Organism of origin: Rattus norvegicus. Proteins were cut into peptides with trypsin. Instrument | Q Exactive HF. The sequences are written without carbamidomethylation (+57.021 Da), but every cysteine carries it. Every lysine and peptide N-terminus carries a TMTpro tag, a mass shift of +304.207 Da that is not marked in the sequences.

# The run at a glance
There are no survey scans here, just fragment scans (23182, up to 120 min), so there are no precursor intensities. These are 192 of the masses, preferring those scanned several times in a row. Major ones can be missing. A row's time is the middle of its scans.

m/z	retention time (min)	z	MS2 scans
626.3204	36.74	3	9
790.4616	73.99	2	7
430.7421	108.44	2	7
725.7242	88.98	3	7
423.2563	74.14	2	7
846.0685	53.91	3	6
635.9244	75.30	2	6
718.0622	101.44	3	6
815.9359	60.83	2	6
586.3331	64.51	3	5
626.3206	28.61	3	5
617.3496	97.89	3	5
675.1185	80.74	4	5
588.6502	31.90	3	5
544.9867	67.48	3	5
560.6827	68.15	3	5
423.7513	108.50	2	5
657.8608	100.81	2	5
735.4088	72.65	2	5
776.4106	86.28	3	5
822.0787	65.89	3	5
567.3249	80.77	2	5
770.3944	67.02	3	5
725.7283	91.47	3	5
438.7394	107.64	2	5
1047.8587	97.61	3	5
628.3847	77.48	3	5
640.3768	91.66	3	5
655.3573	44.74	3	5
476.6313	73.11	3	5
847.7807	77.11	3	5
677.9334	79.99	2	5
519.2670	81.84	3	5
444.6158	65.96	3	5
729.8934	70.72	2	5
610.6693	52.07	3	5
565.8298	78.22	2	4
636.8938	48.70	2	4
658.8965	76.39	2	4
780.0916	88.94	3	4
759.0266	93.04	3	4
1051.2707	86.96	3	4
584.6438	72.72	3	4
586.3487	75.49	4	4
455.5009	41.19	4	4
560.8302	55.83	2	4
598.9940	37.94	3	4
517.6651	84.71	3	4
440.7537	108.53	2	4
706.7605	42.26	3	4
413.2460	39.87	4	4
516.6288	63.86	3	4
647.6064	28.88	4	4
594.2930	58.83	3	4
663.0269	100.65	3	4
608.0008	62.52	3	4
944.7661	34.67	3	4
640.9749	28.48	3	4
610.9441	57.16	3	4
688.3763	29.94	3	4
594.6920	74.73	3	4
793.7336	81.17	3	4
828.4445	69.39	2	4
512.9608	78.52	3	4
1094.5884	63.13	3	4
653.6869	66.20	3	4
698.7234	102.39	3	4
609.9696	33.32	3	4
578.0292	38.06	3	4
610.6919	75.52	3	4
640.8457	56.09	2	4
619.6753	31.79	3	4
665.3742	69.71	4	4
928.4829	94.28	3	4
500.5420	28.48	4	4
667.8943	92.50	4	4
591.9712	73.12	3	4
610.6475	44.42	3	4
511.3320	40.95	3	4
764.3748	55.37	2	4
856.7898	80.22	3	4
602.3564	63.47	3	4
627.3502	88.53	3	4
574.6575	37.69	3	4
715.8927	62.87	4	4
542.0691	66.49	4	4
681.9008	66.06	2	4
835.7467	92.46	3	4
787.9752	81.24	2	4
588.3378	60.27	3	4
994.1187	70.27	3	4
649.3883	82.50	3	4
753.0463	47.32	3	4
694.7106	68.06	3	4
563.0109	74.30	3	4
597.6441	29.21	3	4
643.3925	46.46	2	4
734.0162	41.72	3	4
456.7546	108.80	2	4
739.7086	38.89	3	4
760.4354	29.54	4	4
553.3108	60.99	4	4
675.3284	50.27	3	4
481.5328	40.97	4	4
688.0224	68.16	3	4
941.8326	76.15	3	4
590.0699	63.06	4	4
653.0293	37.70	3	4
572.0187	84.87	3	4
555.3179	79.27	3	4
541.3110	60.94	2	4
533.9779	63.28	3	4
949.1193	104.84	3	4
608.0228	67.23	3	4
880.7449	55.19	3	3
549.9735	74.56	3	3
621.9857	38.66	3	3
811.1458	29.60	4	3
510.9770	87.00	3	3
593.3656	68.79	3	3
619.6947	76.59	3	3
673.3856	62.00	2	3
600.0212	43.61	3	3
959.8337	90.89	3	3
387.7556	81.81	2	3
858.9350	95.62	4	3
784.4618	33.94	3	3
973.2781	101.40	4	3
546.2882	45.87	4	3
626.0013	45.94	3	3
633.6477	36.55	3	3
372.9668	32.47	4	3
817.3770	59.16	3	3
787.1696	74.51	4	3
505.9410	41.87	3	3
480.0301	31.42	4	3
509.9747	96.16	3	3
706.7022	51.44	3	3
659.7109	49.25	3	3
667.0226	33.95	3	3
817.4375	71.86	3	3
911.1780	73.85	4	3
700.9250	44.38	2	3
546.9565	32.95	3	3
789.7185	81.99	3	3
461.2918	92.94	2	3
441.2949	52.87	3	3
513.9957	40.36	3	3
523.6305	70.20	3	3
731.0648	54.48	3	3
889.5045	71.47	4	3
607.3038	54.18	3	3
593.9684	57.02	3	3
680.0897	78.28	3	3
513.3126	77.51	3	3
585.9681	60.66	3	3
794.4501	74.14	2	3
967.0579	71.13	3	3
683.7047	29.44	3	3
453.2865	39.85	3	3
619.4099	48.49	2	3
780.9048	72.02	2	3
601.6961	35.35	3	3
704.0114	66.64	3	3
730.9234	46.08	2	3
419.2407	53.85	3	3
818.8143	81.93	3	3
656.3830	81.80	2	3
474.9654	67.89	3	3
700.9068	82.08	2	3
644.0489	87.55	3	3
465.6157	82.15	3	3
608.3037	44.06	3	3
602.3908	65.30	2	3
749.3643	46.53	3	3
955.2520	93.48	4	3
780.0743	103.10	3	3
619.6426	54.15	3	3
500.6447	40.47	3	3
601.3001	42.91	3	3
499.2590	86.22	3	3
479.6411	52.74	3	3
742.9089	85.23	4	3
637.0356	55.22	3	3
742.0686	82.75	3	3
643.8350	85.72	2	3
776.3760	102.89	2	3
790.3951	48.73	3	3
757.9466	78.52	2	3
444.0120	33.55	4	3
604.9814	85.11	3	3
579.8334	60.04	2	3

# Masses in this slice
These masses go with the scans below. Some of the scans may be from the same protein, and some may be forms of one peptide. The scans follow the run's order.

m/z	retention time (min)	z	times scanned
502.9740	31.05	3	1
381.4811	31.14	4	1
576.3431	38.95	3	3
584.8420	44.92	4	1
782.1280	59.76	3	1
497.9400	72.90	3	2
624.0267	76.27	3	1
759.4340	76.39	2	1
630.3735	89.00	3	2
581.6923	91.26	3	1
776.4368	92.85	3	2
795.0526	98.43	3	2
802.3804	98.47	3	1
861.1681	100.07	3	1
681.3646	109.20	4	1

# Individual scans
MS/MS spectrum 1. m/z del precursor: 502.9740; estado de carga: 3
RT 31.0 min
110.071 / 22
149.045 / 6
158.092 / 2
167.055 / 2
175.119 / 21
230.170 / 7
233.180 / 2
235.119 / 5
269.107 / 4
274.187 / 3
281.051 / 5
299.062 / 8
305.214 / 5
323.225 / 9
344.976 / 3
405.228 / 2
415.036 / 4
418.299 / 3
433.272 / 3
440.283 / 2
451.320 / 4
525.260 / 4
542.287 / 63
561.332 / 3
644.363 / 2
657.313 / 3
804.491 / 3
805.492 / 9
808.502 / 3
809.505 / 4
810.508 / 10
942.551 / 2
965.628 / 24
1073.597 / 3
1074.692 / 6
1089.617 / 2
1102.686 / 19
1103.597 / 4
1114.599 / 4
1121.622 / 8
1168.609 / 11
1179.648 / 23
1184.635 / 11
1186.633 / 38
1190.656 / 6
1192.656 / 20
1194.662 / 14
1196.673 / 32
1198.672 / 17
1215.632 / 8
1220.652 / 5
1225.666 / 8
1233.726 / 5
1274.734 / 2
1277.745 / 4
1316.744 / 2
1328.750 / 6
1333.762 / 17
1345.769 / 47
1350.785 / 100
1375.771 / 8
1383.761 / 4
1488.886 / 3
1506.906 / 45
Labelled peaks:
m/z 110.071: immonium H
m/z 158.092: y1-NH3
m/z 175.119: y1
m/z 274.187: y2
m/z 305.214: intact tag
m/z 405.228: y3
m/z 418.299: b1
m/z 525.260: y4-NH3
m/z 542.287: y4
m/z 657.313: y5
m/z 965.628: b3
m/z 1074.692: a4
m/z 1089.617: y6
m/z 1102.686: b4
m/z 1233.726: b5
m/z 1506.906: prec
First choice: LKDHMVR - high, 99%
From: Protein unc-13 homolog A (Unc13a, Q62768) (or a close relative)

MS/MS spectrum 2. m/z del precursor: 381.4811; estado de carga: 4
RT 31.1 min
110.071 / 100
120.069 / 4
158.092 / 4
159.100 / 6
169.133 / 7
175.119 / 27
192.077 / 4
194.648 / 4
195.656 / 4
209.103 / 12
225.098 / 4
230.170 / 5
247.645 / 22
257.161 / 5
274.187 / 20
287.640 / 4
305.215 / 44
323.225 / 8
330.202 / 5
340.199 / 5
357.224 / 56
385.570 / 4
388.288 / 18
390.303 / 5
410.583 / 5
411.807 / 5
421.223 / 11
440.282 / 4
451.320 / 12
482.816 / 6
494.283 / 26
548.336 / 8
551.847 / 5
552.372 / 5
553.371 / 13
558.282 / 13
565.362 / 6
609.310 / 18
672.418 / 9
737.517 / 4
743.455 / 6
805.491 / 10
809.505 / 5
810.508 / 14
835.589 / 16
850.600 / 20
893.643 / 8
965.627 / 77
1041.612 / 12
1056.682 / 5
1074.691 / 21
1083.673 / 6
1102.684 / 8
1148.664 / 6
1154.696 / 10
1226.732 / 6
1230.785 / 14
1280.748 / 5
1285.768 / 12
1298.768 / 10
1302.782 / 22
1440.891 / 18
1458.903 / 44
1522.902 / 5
Against scan 1, the neutral mass is about 16.00 Da heavier. Shared peaks include scan 1's b3, b4, y1 and y2. Shifted by that mass: scan 1's y3 to 421.223, y4 to 558.282.
Labelled peaks:
m/z 110.071: immonium H
m/z 158.092: y1-NH3
m/z 175.119: y1
m/z 257.161: y2-NH3
m/z 274.187: y2
m/z 305.215: intact tag
m/z 357.224: y3-CH4SO
m/z 390.303: a1
m/z 421.223: y3
m/z 494.283: y4-CH4SO
m/z 551.847: b4++
m/z 558.282: y4
m/z 609.310: y5-CH4SO
m/z 850.600: b2
m/z 965.627: b3
m/z 1041.612: y6-CH4SO
m/z 1074.691: a4
m/z 1102.684: b4
m/z 1522.902: prec
First choice: LKDHM[Oxidation]VR - high, 99%
From: Protein unc-13 homolog A (Unc13a, Q62768) (or a close relative)

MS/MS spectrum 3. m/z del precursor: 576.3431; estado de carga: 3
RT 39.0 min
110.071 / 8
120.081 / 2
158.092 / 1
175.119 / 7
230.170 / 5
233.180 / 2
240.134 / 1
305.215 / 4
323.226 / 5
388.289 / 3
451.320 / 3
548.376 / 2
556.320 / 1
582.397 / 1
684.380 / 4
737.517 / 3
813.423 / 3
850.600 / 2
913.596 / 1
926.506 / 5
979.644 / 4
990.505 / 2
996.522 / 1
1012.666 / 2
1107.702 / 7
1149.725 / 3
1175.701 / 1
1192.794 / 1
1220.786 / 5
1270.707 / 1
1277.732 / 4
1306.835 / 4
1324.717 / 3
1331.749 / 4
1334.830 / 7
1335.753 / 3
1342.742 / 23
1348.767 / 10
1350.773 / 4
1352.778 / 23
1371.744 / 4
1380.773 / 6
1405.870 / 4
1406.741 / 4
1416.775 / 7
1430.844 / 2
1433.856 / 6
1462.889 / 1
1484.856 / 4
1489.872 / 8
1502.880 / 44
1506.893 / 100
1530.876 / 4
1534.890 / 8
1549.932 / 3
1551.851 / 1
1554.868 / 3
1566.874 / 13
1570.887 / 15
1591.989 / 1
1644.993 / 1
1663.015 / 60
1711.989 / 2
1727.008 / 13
Labelled peaks:
m/z 158.092: y1-NH3
m/z 175.119: y1
m/z 305.215: intact tag
m/z 556.320: y5-CH4SO
m/z 684.380: y6-CH4SO
m/z 737.517: b1
m/z 813.423: y7-CH4SO
m/z 850.600: b2
m/z 926.506: y8-CH4SO
m/z 979.644: b3
m/z 990.505: y8
m/z 1107.702: b4
m/z 1192.794: a5
m/z 1220.786: b5
m/z 1306.835: a6
m/z 1334.830: b6
m/z 1405.870: b7
m/z 1534.890: b8-H2O
m/z 1727.008: prec
First choice: KLEQLNAM[Oxidation]R - fairly high, 90%
From: Protein unc-13 homolog A (Unc13a, Q62768)

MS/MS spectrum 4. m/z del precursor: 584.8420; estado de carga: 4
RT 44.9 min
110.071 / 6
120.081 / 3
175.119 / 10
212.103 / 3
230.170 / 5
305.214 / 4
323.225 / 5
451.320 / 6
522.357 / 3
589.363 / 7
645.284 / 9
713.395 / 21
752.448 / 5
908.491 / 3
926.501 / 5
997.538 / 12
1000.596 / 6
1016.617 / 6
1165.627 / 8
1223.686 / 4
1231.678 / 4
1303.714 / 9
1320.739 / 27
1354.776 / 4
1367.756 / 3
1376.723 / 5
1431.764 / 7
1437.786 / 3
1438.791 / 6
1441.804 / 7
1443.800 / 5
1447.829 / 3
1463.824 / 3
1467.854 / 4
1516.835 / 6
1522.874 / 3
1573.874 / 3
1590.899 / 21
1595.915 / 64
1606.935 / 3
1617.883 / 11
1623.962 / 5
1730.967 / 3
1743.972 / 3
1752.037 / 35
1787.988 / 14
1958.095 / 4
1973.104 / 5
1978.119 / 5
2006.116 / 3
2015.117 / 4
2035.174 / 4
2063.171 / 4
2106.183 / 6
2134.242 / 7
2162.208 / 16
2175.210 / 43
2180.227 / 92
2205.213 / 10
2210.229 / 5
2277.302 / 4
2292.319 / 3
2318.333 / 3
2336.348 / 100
Labelled peaks:
m/z 175.119: y1
m/z 305.214: intact tag
m/z 589.363: b4
m/z 713.395: y7
m/z 1016.617: b8
m/z 1223.686: y12
m/z 1303.714: y13-NH3
m/z 1320.739: y13
m/z 1354.776: b12
m/z 1467.854: b13
m/z 1516.835: y15-NH3
m/z 1606.935: b14-NH3
m/z 1617.883: y16-NH3
m/z 1623.962: b14
m/z 1730.967: y17-NH3
m/z 1787.988: y18-NH3
m/z 1958.095: y20-NH3
m/z 2035.174: a19
m/z 2063.171: b19
m/z 2336.348: prec
First choice: GGIGLTGRPPSGIRPPSGTVR - fairly high, 90%
From: Intraflagellar transport 74 homolog (Chlamydomonas) (Ift74, F7FIM8)

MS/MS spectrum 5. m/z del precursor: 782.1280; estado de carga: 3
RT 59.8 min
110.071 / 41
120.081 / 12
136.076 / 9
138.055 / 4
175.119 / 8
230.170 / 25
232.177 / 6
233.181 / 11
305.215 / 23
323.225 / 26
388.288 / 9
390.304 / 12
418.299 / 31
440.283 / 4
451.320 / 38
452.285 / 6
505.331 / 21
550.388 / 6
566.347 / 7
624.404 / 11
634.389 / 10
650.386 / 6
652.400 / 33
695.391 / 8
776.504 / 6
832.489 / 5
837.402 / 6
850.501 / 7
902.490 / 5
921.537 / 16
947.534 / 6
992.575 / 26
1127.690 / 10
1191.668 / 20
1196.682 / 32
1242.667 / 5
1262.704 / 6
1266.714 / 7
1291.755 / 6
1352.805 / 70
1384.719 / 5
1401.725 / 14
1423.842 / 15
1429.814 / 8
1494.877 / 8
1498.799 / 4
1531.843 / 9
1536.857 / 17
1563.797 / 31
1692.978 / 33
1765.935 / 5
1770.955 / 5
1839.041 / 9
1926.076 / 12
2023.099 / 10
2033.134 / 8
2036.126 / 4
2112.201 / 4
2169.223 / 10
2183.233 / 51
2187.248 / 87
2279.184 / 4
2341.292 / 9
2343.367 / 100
Labelled peaks:
m/z 120.081: immonium F
m/z 305.215: intact tag
m/z 390.304: a1
m/z 418.299: b1
m/z 451.320: y1
m/z 505.331: b2
m/z 566.347: y2
m/z 624.404: a3
m/z 634.389: b3-H2O
m/z 652.400: b3
m/z 695.391: y3
m/z 832.489: b5-H2O
m/z 850.501: b5
m/z 902.490: int(PQKED)
m/z 921.537: b6
m/z 947.534: b12++
m/z 992.575: b7
m/z 1127.690: y4
m/z 1352.805: y6
m/z 1423.842: y7
m/z 1494.877: y8
m/z 1692.978: y10
First choice: ISFPTAAPQKEDK - high, 99%
From: Protein unc-13 homolog A (Unc13a, Q62768)

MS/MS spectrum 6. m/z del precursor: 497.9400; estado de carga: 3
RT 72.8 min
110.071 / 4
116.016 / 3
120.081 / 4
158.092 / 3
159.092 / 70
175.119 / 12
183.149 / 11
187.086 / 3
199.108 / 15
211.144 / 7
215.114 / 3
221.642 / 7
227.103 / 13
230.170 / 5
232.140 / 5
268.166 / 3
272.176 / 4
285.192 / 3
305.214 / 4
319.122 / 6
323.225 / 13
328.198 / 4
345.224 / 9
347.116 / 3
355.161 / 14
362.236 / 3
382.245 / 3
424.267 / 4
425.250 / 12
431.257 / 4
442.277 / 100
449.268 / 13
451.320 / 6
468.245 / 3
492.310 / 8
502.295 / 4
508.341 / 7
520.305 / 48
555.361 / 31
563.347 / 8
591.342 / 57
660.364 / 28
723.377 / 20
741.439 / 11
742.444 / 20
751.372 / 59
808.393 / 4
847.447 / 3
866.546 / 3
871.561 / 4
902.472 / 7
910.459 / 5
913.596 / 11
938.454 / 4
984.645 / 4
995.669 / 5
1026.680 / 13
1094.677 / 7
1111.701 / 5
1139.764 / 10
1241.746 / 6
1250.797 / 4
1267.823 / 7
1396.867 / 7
Labelled peaks:
m/z 158.092: y1-NH3
m/z 159.092: immonium W
m/z 175.119: y1
m/z 183.149: int(LP-CO)
m/z 211.144: int(LP)
m/z 215.114: y2-NH3
m/z 221.642: y4++
m/z 232.140: y2
m/z 268.166: int(PLG)
m/z 305.214: intact tag
m/z 319.122: int(CW-CO)
m/z 328.198: y3-NH3
m/z 345.224: y3
m/z 347.116: int(CW)
m/z 362.236: b1
m/z 424.267: y4-H2O
m/z 425.250: y4-NH3
m/z 431.257: b2-H2O
m/z 442.277: y4
m/z 449.268: b2
m/z 492.310: a3
m/z 502.295: b3-H2O
m/z 520.305: b3
m/z 555.361: y5
m/z 563.347: a4
m/z 591.342: b4
m/z 723.377: a5
m/z 741.439: y6
m/z 751.372: b5
First choice: GSAACWLPLGR - high, 99%
From: Protein unc-13 homolog A (Unc13a, Q62768)

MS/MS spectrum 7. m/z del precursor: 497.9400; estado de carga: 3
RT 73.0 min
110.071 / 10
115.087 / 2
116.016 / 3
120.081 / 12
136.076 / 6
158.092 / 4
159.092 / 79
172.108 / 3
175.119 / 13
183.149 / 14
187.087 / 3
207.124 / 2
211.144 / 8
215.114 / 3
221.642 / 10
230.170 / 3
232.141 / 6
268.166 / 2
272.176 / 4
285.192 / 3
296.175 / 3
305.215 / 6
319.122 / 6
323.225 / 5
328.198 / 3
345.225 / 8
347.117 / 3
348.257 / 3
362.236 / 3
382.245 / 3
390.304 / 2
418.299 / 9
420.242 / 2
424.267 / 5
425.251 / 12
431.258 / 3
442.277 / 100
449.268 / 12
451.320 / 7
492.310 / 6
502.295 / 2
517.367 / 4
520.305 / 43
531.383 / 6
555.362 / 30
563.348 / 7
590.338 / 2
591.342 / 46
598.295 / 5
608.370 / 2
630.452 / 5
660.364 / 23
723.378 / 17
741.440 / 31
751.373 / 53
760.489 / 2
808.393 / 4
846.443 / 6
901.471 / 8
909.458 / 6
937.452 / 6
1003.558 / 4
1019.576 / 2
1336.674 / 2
The same precursor as scan 6 and at about the same time. Shared peaks include scan 6's b5, y1, y2, y3, y4, y4++, y5 and y6.
Labelled peaks:
m/z 158.092: y1-NH3
m/z 159.092: immonium W
m/z 175.119: y1
m/z 183.149: int(LP-CO)
m/z 211.144: int(LP)
m/z 215.114: y2-NH3
m/z 221.642: y4++
m/z 232.141: y2
m/z 268.166: int(PLG)
m/z 305.215: intact tag
m/z 319.122: int(CW-CO)
m/z 328.198: y3-NH3
m/z 345.225: y3
m/z 347.117: int(CW)
m/z 362.236: b1
m/z 424.267: y4-H2O
m/z 425.251: y4-NH3
m/z 431.258: b2-H2O
m/z 442.277: y4
m/z 449.268: b2
m/z 492.310: a3
m/z 502.295: b3-H2O
m/z 520.305: b3
m/z 555.362: y5
m/z 563.348: a4
m/z 591.342: b4
m/z 723.378: a5
m/z 741.440: y6
m/z 751.373: b5
m/z 901.471: y7
m/z 909.458: a6
m/z 937.452: b6
First choice: GSAACWLPLGR - high, 99%
From: Protein unc-13 homolog A (Unc13a, Q62768)

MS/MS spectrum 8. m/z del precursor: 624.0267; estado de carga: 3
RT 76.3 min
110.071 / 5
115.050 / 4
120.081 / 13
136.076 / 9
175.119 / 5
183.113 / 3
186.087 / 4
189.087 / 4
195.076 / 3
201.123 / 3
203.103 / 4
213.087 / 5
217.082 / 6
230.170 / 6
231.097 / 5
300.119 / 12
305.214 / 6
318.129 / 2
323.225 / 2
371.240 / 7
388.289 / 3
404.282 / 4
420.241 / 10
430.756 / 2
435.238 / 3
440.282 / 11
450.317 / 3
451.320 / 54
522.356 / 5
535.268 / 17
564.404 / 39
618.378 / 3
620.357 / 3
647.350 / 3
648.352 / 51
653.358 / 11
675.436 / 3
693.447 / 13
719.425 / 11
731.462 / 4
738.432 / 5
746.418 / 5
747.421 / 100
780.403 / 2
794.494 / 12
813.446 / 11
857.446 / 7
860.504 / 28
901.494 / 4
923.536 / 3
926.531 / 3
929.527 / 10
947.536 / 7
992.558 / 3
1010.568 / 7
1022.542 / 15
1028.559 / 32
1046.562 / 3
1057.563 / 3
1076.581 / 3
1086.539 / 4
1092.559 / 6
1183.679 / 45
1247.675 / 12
Labelled peaks:
m/z 183.113: int(IS-H2O)
m/z 189.087: int(SE-CO)
m/z 201.123: int(IS)
m/z 203.103: int(ET-CO)
m/z 213.087: int(ET-H2O)
m/z 217.082: int(SE)
m/z 231.097: int(ET)
m/z 300.119: int(SET-H2O)
m/z 305.214: intact tag
m/z 318.129: int(SET)
m/z 420.241: b1
m/z 451.320: y1
m/z 535.268: b2
m/z 564.404: y2
m/z 620.357: a3
m/z 648.352: b3
m/z 675.436: y3-H2O
m/z 693.447: y3
m/z 719.425: a4
m/z 747.421: b4
m/z 794.494: y4
m/z 860.504: b5
m/z 923.536: y5
m/z 929.527: b6-H2O
m/z 947.536: b6
m/z 992.558: y6-H2O
m/z 1010.568: y6
m/z 1076.581: b7
First choice: N[Deamidated]DLVISETELK - high, 99%
From: Adenylyl cyclase-associated protein 2 (Cap2, P52481)

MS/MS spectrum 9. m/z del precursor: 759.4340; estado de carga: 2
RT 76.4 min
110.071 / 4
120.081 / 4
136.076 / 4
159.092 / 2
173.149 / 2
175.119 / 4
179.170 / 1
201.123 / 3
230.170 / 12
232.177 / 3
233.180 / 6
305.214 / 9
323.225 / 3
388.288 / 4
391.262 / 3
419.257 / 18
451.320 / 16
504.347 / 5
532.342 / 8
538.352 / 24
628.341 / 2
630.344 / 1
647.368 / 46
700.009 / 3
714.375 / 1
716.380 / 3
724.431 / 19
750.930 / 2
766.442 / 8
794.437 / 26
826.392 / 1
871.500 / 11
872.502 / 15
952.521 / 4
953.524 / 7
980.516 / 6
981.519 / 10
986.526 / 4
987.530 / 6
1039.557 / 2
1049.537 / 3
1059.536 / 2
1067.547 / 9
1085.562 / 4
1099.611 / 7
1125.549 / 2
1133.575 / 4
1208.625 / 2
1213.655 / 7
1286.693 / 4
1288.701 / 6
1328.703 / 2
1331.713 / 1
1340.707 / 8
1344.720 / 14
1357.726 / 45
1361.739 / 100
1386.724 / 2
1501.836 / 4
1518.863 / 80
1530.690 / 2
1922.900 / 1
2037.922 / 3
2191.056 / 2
Labelled peaks:
m/z 120.081: immonium F
m/z 159.092: immonium W
m/z 305.214: intact tag
m/z 391.262: a1
m/z 419.257: b1
m/z 451.320: y1
m/z 504.347: a2
m/z 532.342: b2
m/z 538.352: y2
m/z 630.344: b3-NH3
m/z 647.368: b3
m/z 724.431: y3
m/z 766.442: a4
m/z 794.437: b4
m/z 871.500: y4
m/z 952.521: a5
m/z 980.516: b5
m/z 986.526: y5
m/z 1039.557: a6
m/z 1049.537: b6-H2O
m/z 1067.547: b6
m/z 1099.611: y6
First choice: NLDFWSK - high, 99%
From: Protein unc-13 homolog A (Unc13a, Q62768)

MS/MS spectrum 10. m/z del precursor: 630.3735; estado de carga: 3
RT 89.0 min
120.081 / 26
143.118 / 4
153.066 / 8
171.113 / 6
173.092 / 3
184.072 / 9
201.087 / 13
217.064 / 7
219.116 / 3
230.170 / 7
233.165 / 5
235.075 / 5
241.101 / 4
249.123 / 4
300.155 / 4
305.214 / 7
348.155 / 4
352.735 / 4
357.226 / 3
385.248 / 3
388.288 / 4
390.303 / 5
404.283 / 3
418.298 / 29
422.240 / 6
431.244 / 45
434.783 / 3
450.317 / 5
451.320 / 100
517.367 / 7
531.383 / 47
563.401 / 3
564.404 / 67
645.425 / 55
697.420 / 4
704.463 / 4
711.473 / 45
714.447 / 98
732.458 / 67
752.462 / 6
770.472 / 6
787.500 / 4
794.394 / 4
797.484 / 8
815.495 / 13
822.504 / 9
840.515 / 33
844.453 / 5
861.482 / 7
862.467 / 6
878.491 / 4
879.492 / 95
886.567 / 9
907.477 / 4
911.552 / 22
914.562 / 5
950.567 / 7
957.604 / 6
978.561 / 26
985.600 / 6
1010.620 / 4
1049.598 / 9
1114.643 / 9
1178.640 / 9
Labelled peaks:
m/z 120.081: immonium F
m/z 143.118: int(VA-CO)
m/z 171.113: int(VA)
m/z 173.092: int(AE-CO)
m/z 201.087: int(AE)
m/z 217.064: int(SM[Oxidation]-H2O)
m/z 235.075: int(SM[Oxidation])
m/z 300.155: int(VAE)
m/z 305.214: intact tag
m/z 348.155: int(AEF)
m/z 390.303: a1
m/z 418.298: b1
m/z 451.320: y1
m/z 531.383: b2
m/z 564.404: y2
m/z 645.425: b3
m/z 704.463: a4
m/z 711.473: y3
m/z 714.447: b4-H2O
m/z 732.458: b4
m/z 815.495: b5-CH4SO
m/z 822.504: y4-H2O
m/z 840.515: y4
m/z 861.482: b5-H2O
m/z 862.467: b5-NH3
m/z 879.492: b5
m/z 911.552: y5
m/z 914.562: b6-CH4SO
m/z 950.567: a6
m/z 978.561: b6
m/z 985.600: b7-CH4SO
m/z 1010.620: y6
m/z 1049.598: b7
m/z 1114.643: b8-CH4SO
m/z 1178.640: b8
First choice: LINSM[Oxidation]VAEFLK - high, 99%
From: Adenylyl cyclase-associated protein 2 (Cap2, P52481)

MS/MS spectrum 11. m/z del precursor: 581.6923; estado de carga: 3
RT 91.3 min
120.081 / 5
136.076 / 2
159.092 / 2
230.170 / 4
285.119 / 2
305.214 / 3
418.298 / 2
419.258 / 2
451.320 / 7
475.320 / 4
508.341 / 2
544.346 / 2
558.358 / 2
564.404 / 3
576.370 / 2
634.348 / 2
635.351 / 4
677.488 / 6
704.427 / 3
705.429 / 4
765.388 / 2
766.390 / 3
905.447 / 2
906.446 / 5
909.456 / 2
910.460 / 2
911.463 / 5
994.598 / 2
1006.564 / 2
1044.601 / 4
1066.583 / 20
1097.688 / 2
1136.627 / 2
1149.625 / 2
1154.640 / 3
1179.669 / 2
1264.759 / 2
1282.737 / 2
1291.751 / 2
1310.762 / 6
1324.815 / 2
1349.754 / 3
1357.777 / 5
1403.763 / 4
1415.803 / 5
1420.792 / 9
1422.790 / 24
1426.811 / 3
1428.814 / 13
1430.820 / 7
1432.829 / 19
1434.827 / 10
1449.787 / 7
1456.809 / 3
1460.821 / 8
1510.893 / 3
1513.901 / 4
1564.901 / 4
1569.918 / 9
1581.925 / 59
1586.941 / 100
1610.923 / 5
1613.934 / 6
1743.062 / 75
Labelled peaks:
m/z 305.214: intact tag
m/z 419.258: b1
m/z 451.320: y1
m/z 564.404: y2
m/z 677.488: y3
m/z 1066.583: b7
m/z 1097.688: y7
m/z 1179.669: b8
m/z 1324.815: y9
m/z 1743.062: prec
First choice: NVQGIIDILK + a sodium ion in place of a proton (+21.982 Da) (site open) - low, 40%
From: Leucine-rich PPR motif-containing protein, mitochondrial (Lrpprc, Q5SGE0), if the peptide is right

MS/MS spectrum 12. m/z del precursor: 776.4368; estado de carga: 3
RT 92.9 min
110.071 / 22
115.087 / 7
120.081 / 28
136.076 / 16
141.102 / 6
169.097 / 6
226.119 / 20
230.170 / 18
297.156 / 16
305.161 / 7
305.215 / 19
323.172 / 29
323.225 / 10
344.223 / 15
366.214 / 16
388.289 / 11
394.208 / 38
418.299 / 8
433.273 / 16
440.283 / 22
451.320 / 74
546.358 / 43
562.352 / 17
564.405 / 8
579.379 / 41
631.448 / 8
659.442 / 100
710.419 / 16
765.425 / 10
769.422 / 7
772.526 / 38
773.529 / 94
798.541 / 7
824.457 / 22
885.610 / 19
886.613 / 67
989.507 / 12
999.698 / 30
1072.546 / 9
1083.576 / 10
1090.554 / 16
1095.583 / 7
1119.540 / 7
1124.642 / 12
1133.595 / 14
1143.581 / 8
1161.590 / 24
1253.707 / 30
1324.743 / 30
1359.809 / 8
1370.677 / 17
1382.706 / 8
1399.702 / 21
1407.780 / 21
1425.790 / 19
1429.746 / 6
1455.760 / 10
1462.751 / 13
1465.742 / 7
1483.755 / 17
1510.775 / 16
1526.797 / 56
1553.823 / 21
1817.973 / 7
Labelled peaks:
m/z 305.215: intact tag
m/z 433.273: b1
m/z 451.320: y1
m/z 546.358: b2
m/z 562.352: y2-NH3
m/z 579.379: y2
m/z 631.448: a3
m/z 659.442: b3
m/z 710.419: y3
m/z 772.526: b4
m/z 824.457: y4
m/z 885.610: b5
First choice: QLILLLCSEENMQK - high, 99%
From: Leucine-rich PPR motif-containing protein, mitochondrial (Lrpprc, Q5SGE0)

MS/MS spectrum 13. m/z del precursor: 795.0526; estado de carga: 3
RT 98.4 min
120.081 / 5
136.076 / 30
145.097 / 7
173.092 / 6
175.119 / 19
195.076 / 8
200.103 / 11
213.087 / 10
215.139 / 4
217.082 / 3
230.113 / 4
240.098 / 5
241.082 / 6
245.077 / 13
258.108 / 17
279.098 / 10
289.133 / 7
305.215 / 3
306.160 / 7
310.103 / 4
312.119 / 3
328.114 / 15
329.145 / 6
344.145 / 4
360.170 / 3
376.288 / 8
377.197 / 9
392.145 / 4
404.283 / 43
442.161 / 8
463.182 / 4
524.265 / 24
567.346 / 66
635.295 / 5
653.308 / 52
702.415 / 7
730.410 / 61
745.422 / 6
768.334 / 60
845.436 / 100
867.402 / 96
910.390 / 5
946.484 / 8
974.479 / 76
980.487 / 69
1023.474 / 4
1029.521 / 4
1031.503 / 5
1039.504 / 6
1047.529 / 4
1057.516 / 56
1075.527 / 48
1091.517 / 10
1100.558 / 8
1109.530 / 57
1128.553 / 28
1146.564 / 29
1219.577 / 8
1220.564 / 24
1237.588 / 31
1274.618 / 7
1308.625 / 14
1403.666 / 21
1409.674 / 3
Labelled peaks:
m/z 120.081: immonium F
m/z 136.076: immonium Y
m/z 145.097: int(TA-CO)
m/z 173.092: int(TA)
m/z 175.119: y1
m/z 200.103: int(AQ)
m/z 217.082: int(DE-CO)
m/z 230.113: int(QE-CO)
m/z 240.098: int(QE-H2O)
m/z 245.077: int(DE)
m/z 258.108: int(QE)
m/z 279.098: int(YD)
m/z 289.133: y2-NH3
m/z 305.215: intact tag
m/z 306.160: y2
m/z 329.145: int(AQE)
m/z 344.145: int(VDE)
m/z 360.170: y3-NH3
m/z 376.288: a1
m/z 377.197: y3
m/z 392.145: int(DEF)
m/z 404.283: b1
m/z 442.161: int(YYD)
m/z 463.182: int(DEFA)
m/z 524.265: y4
m/z 567.346: b2
m/z 635.295: y5-H2O
m/z 653.308: y5
m/z 702.415: a3
m/z 730.410: b3
m/z 768.334: y6
m/z 845.436: b4
m/z 867.402: y7
m/z 946.484: a5
m/z 974.479: b5
m/z 980.487: y8
m/z 1047.529: a6
m/z 1057.516: b6-H2O
m/z 1075.527: b6
m/z 1091.517: y9-H2O
m/z 1109.530: y9
m/z 1128.553: b7-H2O
m/z 1146.564: b7
m/z 1219.577: y10-H2O
m/z 1220.564: y10-NH3
m/z 1237.588: y10
m/z 1274.618: b8
m/z 1308.625: y11
m/z 1403.666: b9
m/z 1409.674: y12
First choice: VYYDETAQEIVDEFAMR - high, 99%
From: Protein unc-13 homolog A (Unc13a, Q62768)

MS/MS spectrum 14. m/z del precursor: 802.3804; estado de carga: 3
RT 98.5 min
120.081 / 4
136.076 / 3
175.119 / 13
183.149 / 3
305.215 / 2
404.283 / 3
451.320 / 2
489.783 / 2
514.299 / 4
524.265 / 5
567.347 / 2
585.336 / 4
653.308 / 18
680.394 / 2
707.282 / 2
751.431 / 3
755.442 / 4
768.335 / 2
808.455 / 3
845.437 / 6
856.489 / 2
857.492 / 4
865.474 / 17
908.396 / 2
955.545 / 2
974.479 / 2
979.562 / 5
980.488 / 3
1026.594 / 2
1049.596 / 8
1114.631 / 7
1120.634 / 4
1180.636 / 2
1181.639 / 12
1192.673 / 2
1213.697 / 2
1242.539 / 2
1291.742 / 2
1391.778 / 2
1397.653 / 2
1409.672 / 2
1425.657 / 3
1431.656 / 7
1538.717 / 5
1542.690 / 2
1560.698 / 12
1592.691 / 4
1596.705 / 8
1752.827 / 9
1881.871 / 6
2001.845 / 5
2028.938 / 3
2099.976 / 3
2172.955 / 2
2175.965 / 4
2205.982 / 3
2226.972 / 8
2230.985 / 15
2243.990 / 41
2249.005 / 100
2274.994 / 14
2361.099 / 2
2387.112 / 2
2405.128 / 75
Relative to scan 13, the neutral mass is about 21.98 Da heavier. Shared peaks include that scan's b2, b4, y1, y4, y5, y6, y8 and y12. Shifted by that mass: scan 13's b9 to 1425.657.
Labelled peaks:
m/z 120.081: immonium F
m/z 136.076: immonium Y
m/z 175.119: y1
m/z 305.215: intact tag
m/z 404.283: b1
m/z 524.265: y4
m/z 567.347: b2
m/z 653.308: y5
m/z 768.335: y6
m/z 845.437: b4
m/z 980.488: y8
m/z 1397.653: a9
m/z 1409.672: y12
m/z 1425.657: b9
m/z 1542.690: y13-H2O
m/z 1560.698: y13
m/z 1752.827: b12
m/z 1881.871: b13
m/z 2001.845: y16
m/z 2028.938: b14
m/z 2099.976: b15
m/z 2405.128: prec
First choice: VYYDETAQEIVDEFAMR with a sodium ion in place of a proton (+21.982 Da) (unlocalised) - fairly high, 90%
From: Protein unc-13 homolog A (Unc13a, Q62768)

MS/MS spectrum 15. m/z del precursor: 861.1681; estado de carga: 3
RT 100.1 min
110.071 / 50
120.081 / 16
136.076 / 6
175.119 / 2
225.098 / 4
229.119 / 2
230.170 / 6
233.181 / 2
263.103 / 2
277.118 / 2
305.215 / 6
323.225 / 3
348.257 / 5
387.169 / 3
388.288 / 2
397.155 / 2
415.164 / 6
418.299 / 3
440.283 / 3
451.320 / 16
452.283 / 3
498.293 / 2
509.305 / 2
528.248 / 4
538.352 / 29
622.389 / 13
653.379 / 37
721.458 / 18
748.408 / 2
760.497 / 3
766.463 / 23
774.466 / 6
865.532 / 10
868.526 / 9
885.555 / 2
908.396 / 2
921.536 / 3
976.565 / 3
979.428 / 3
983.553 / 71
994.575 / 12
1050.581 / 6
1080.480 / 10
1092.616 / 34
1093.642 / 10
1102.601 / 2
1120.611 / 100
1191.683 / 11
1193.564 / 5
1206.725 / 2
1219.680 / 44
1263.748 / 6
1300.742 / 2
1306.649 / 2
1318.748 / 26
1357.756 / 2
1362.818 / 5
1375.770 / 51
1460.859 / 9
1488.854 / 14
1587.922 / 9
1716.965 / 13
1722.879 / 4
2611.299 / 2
Labelled peaks:
m/z 110.071: immonium H
m/z 120.081: immonium F
m/z 229.119: int(VE)
m/z 263.103: int(FD)
m/z 305.215: intact tag
m/z 451.320: y1
m/z 452.283: b1
m/z 509.305: b2
m/z 538.352: y2
m/z 622.389: b3
m/z 653.379: y3
m/z 721.458: b4
m/z 766.463: y4
m/z 865.532: y5
m/z 868.526: b5
m/z 976.565: y6-H2O
m/z 983.553: b6
m/z 994.575: y6
m/z 1092.616: a7
m/z 1093.642: y7
m/z 1102.601: b7-H2O
m/z 1120.611: b7
m/z 1191.683: a8
m/z 1206.725: y8
m/z 1219.680: b8
m/z 1263.748: y9
m/z 1300.742: b9-H2O
m/z 1318.748: b9
m/z 1357.756: b10-H2O
m/z 1362.818: y10
m/z 1375.770: b10
m/z 1460.859: a11
m/z 1488.854: b11
m/z 1587.922: b12
m/z 1716.965: b13
First choice: FGLVFDHVVGIVEVIN[Deamidated]SK - high, 99%
From: Adenylyl cyclase-associated protein 2 (Cap2, P52481)

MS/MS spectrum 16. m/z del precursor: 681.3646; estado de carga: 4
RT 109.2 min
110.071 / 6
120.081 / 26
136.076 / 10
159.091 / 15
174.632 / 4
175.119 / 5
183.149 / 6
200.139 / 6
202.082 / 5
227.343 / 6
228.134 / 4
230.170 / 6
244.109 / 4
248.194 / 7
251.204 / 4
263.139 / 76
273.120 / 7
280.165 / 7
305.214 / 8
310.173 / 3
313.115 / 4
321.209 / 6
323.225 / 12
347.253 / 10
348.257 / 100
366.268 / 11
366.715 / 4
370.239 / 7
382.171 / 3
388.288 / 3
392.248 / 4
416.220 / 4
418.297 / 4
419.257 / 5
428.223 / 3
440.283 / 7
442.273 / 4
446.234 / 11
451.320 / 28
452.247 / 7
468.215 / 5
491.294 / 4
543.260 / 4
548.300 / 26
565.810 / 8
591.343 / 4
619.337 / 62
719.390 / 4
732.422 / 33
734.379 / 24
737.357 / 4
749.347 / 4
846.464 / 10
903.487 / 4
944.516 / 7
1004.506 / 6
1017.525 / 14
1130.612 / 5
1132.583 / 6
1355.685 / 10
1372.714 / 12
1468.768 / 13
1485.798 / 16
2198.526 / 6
Labelled peaks:
m/z 120.081: immonium F
m/z 200.139: int(IN-CO)
m/z 202.082: int(SN)
m/z 228.134: int(IN)
m/z 263.139: y2
m/z 273.120: int(SNA)
m/z 305.214: intact tag
m/z 419.257: b1
m/z 548.300: b2
m/z 591.343: a3
m/z 619.337: b3
m/z 732.422: b4
m/z 846.464: b5
m/z 903.487: b6
m/z 1017.525: b7
m/z 1130.612: b8
m/z 1355.685: b10-NH3
m/z 1372.714: b10
m/z 1468.768: b11-NH3
m/z 1485.798: b11
First choice: NEAINGNLQNILSFLESNALPF - high, 99%
From: Leucine-rich PPR motif-containing protein, mitochondrial (Lrpprc, Q5SGE0)

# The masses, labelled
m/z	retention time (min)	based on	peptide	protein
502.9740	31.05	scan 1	LKDHMVR	Unc13a (or a close relative)
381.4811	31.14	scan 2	LKDHM[Oxidation]VR	Unc13a (or a close relative)
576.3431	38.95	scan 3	KLEQLNAM[Oxidation]R	Unc13a
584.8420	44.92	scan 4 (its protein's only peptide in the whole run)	GGIGLTGRPPSGIRPPSGTVR	Ift74 (rests on one peptide)
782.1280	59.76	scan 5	ISFPTAAPQKEDK	Unc13a
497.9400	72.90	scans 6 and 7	GSAACWLPLGR	Unc13a
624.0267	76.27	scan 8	N[Deamidated]DLVISETELK	Cap2
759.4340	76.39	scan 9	NLDFWSK	Unc13a
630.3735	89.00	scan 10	LINSM[Oxidation]VAEFLK	Cap2
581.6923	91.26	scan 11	NVQGIIDILK plus a sodium ion in place of a proton (+21.982 Da), site not determined (only a guess)	Lrpprc, if the peptide is right
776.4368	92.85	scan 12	QLILLLCSEENMQK	Lrpprc
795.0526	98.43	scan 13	VYYDETAQEIVDEFAMR	Unc13a
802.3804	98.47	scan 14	VYYDETAQEIVDEFAMR plus a sodium ion in place of a proton (+21.982 Da), site not determined	Unc13a
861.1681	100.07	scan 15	FGLVFDHVVGIVEVIN[Deamidated]SK	Cap2
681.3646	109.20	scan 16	NEAINGNLQNILSFLESNALPF	Lrpprc

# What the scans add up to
- Scans 1, 2, 3, 5, 6, 7, 9, 13 and 14: 6 peptides of Protein unc-13 homolog A (Unc13a, Q62768). These scans cover residues 144-152, 388-400, 865-881, 1057-1063, 1455-1461 and 1679-1689 of its 1735 residues. 1 of the peptides could also come from a close relative.
- Scans 8, 10 and 15: 3 peptides of Adenylyl cyclase-associated protein 2 (Cap2, P52481). These scans cover residues 53-63, 341-351 and 381-398 of its 477 residues.
- Scans 12 and 16: 2 peptides of Leucine-rich PPR motif-containing protein, mitochondrial (Lrpprc, Q5SGE0). These scans cover residues 513-534 and 683-696 of its 1392 residues. Scan 11 may belong here too.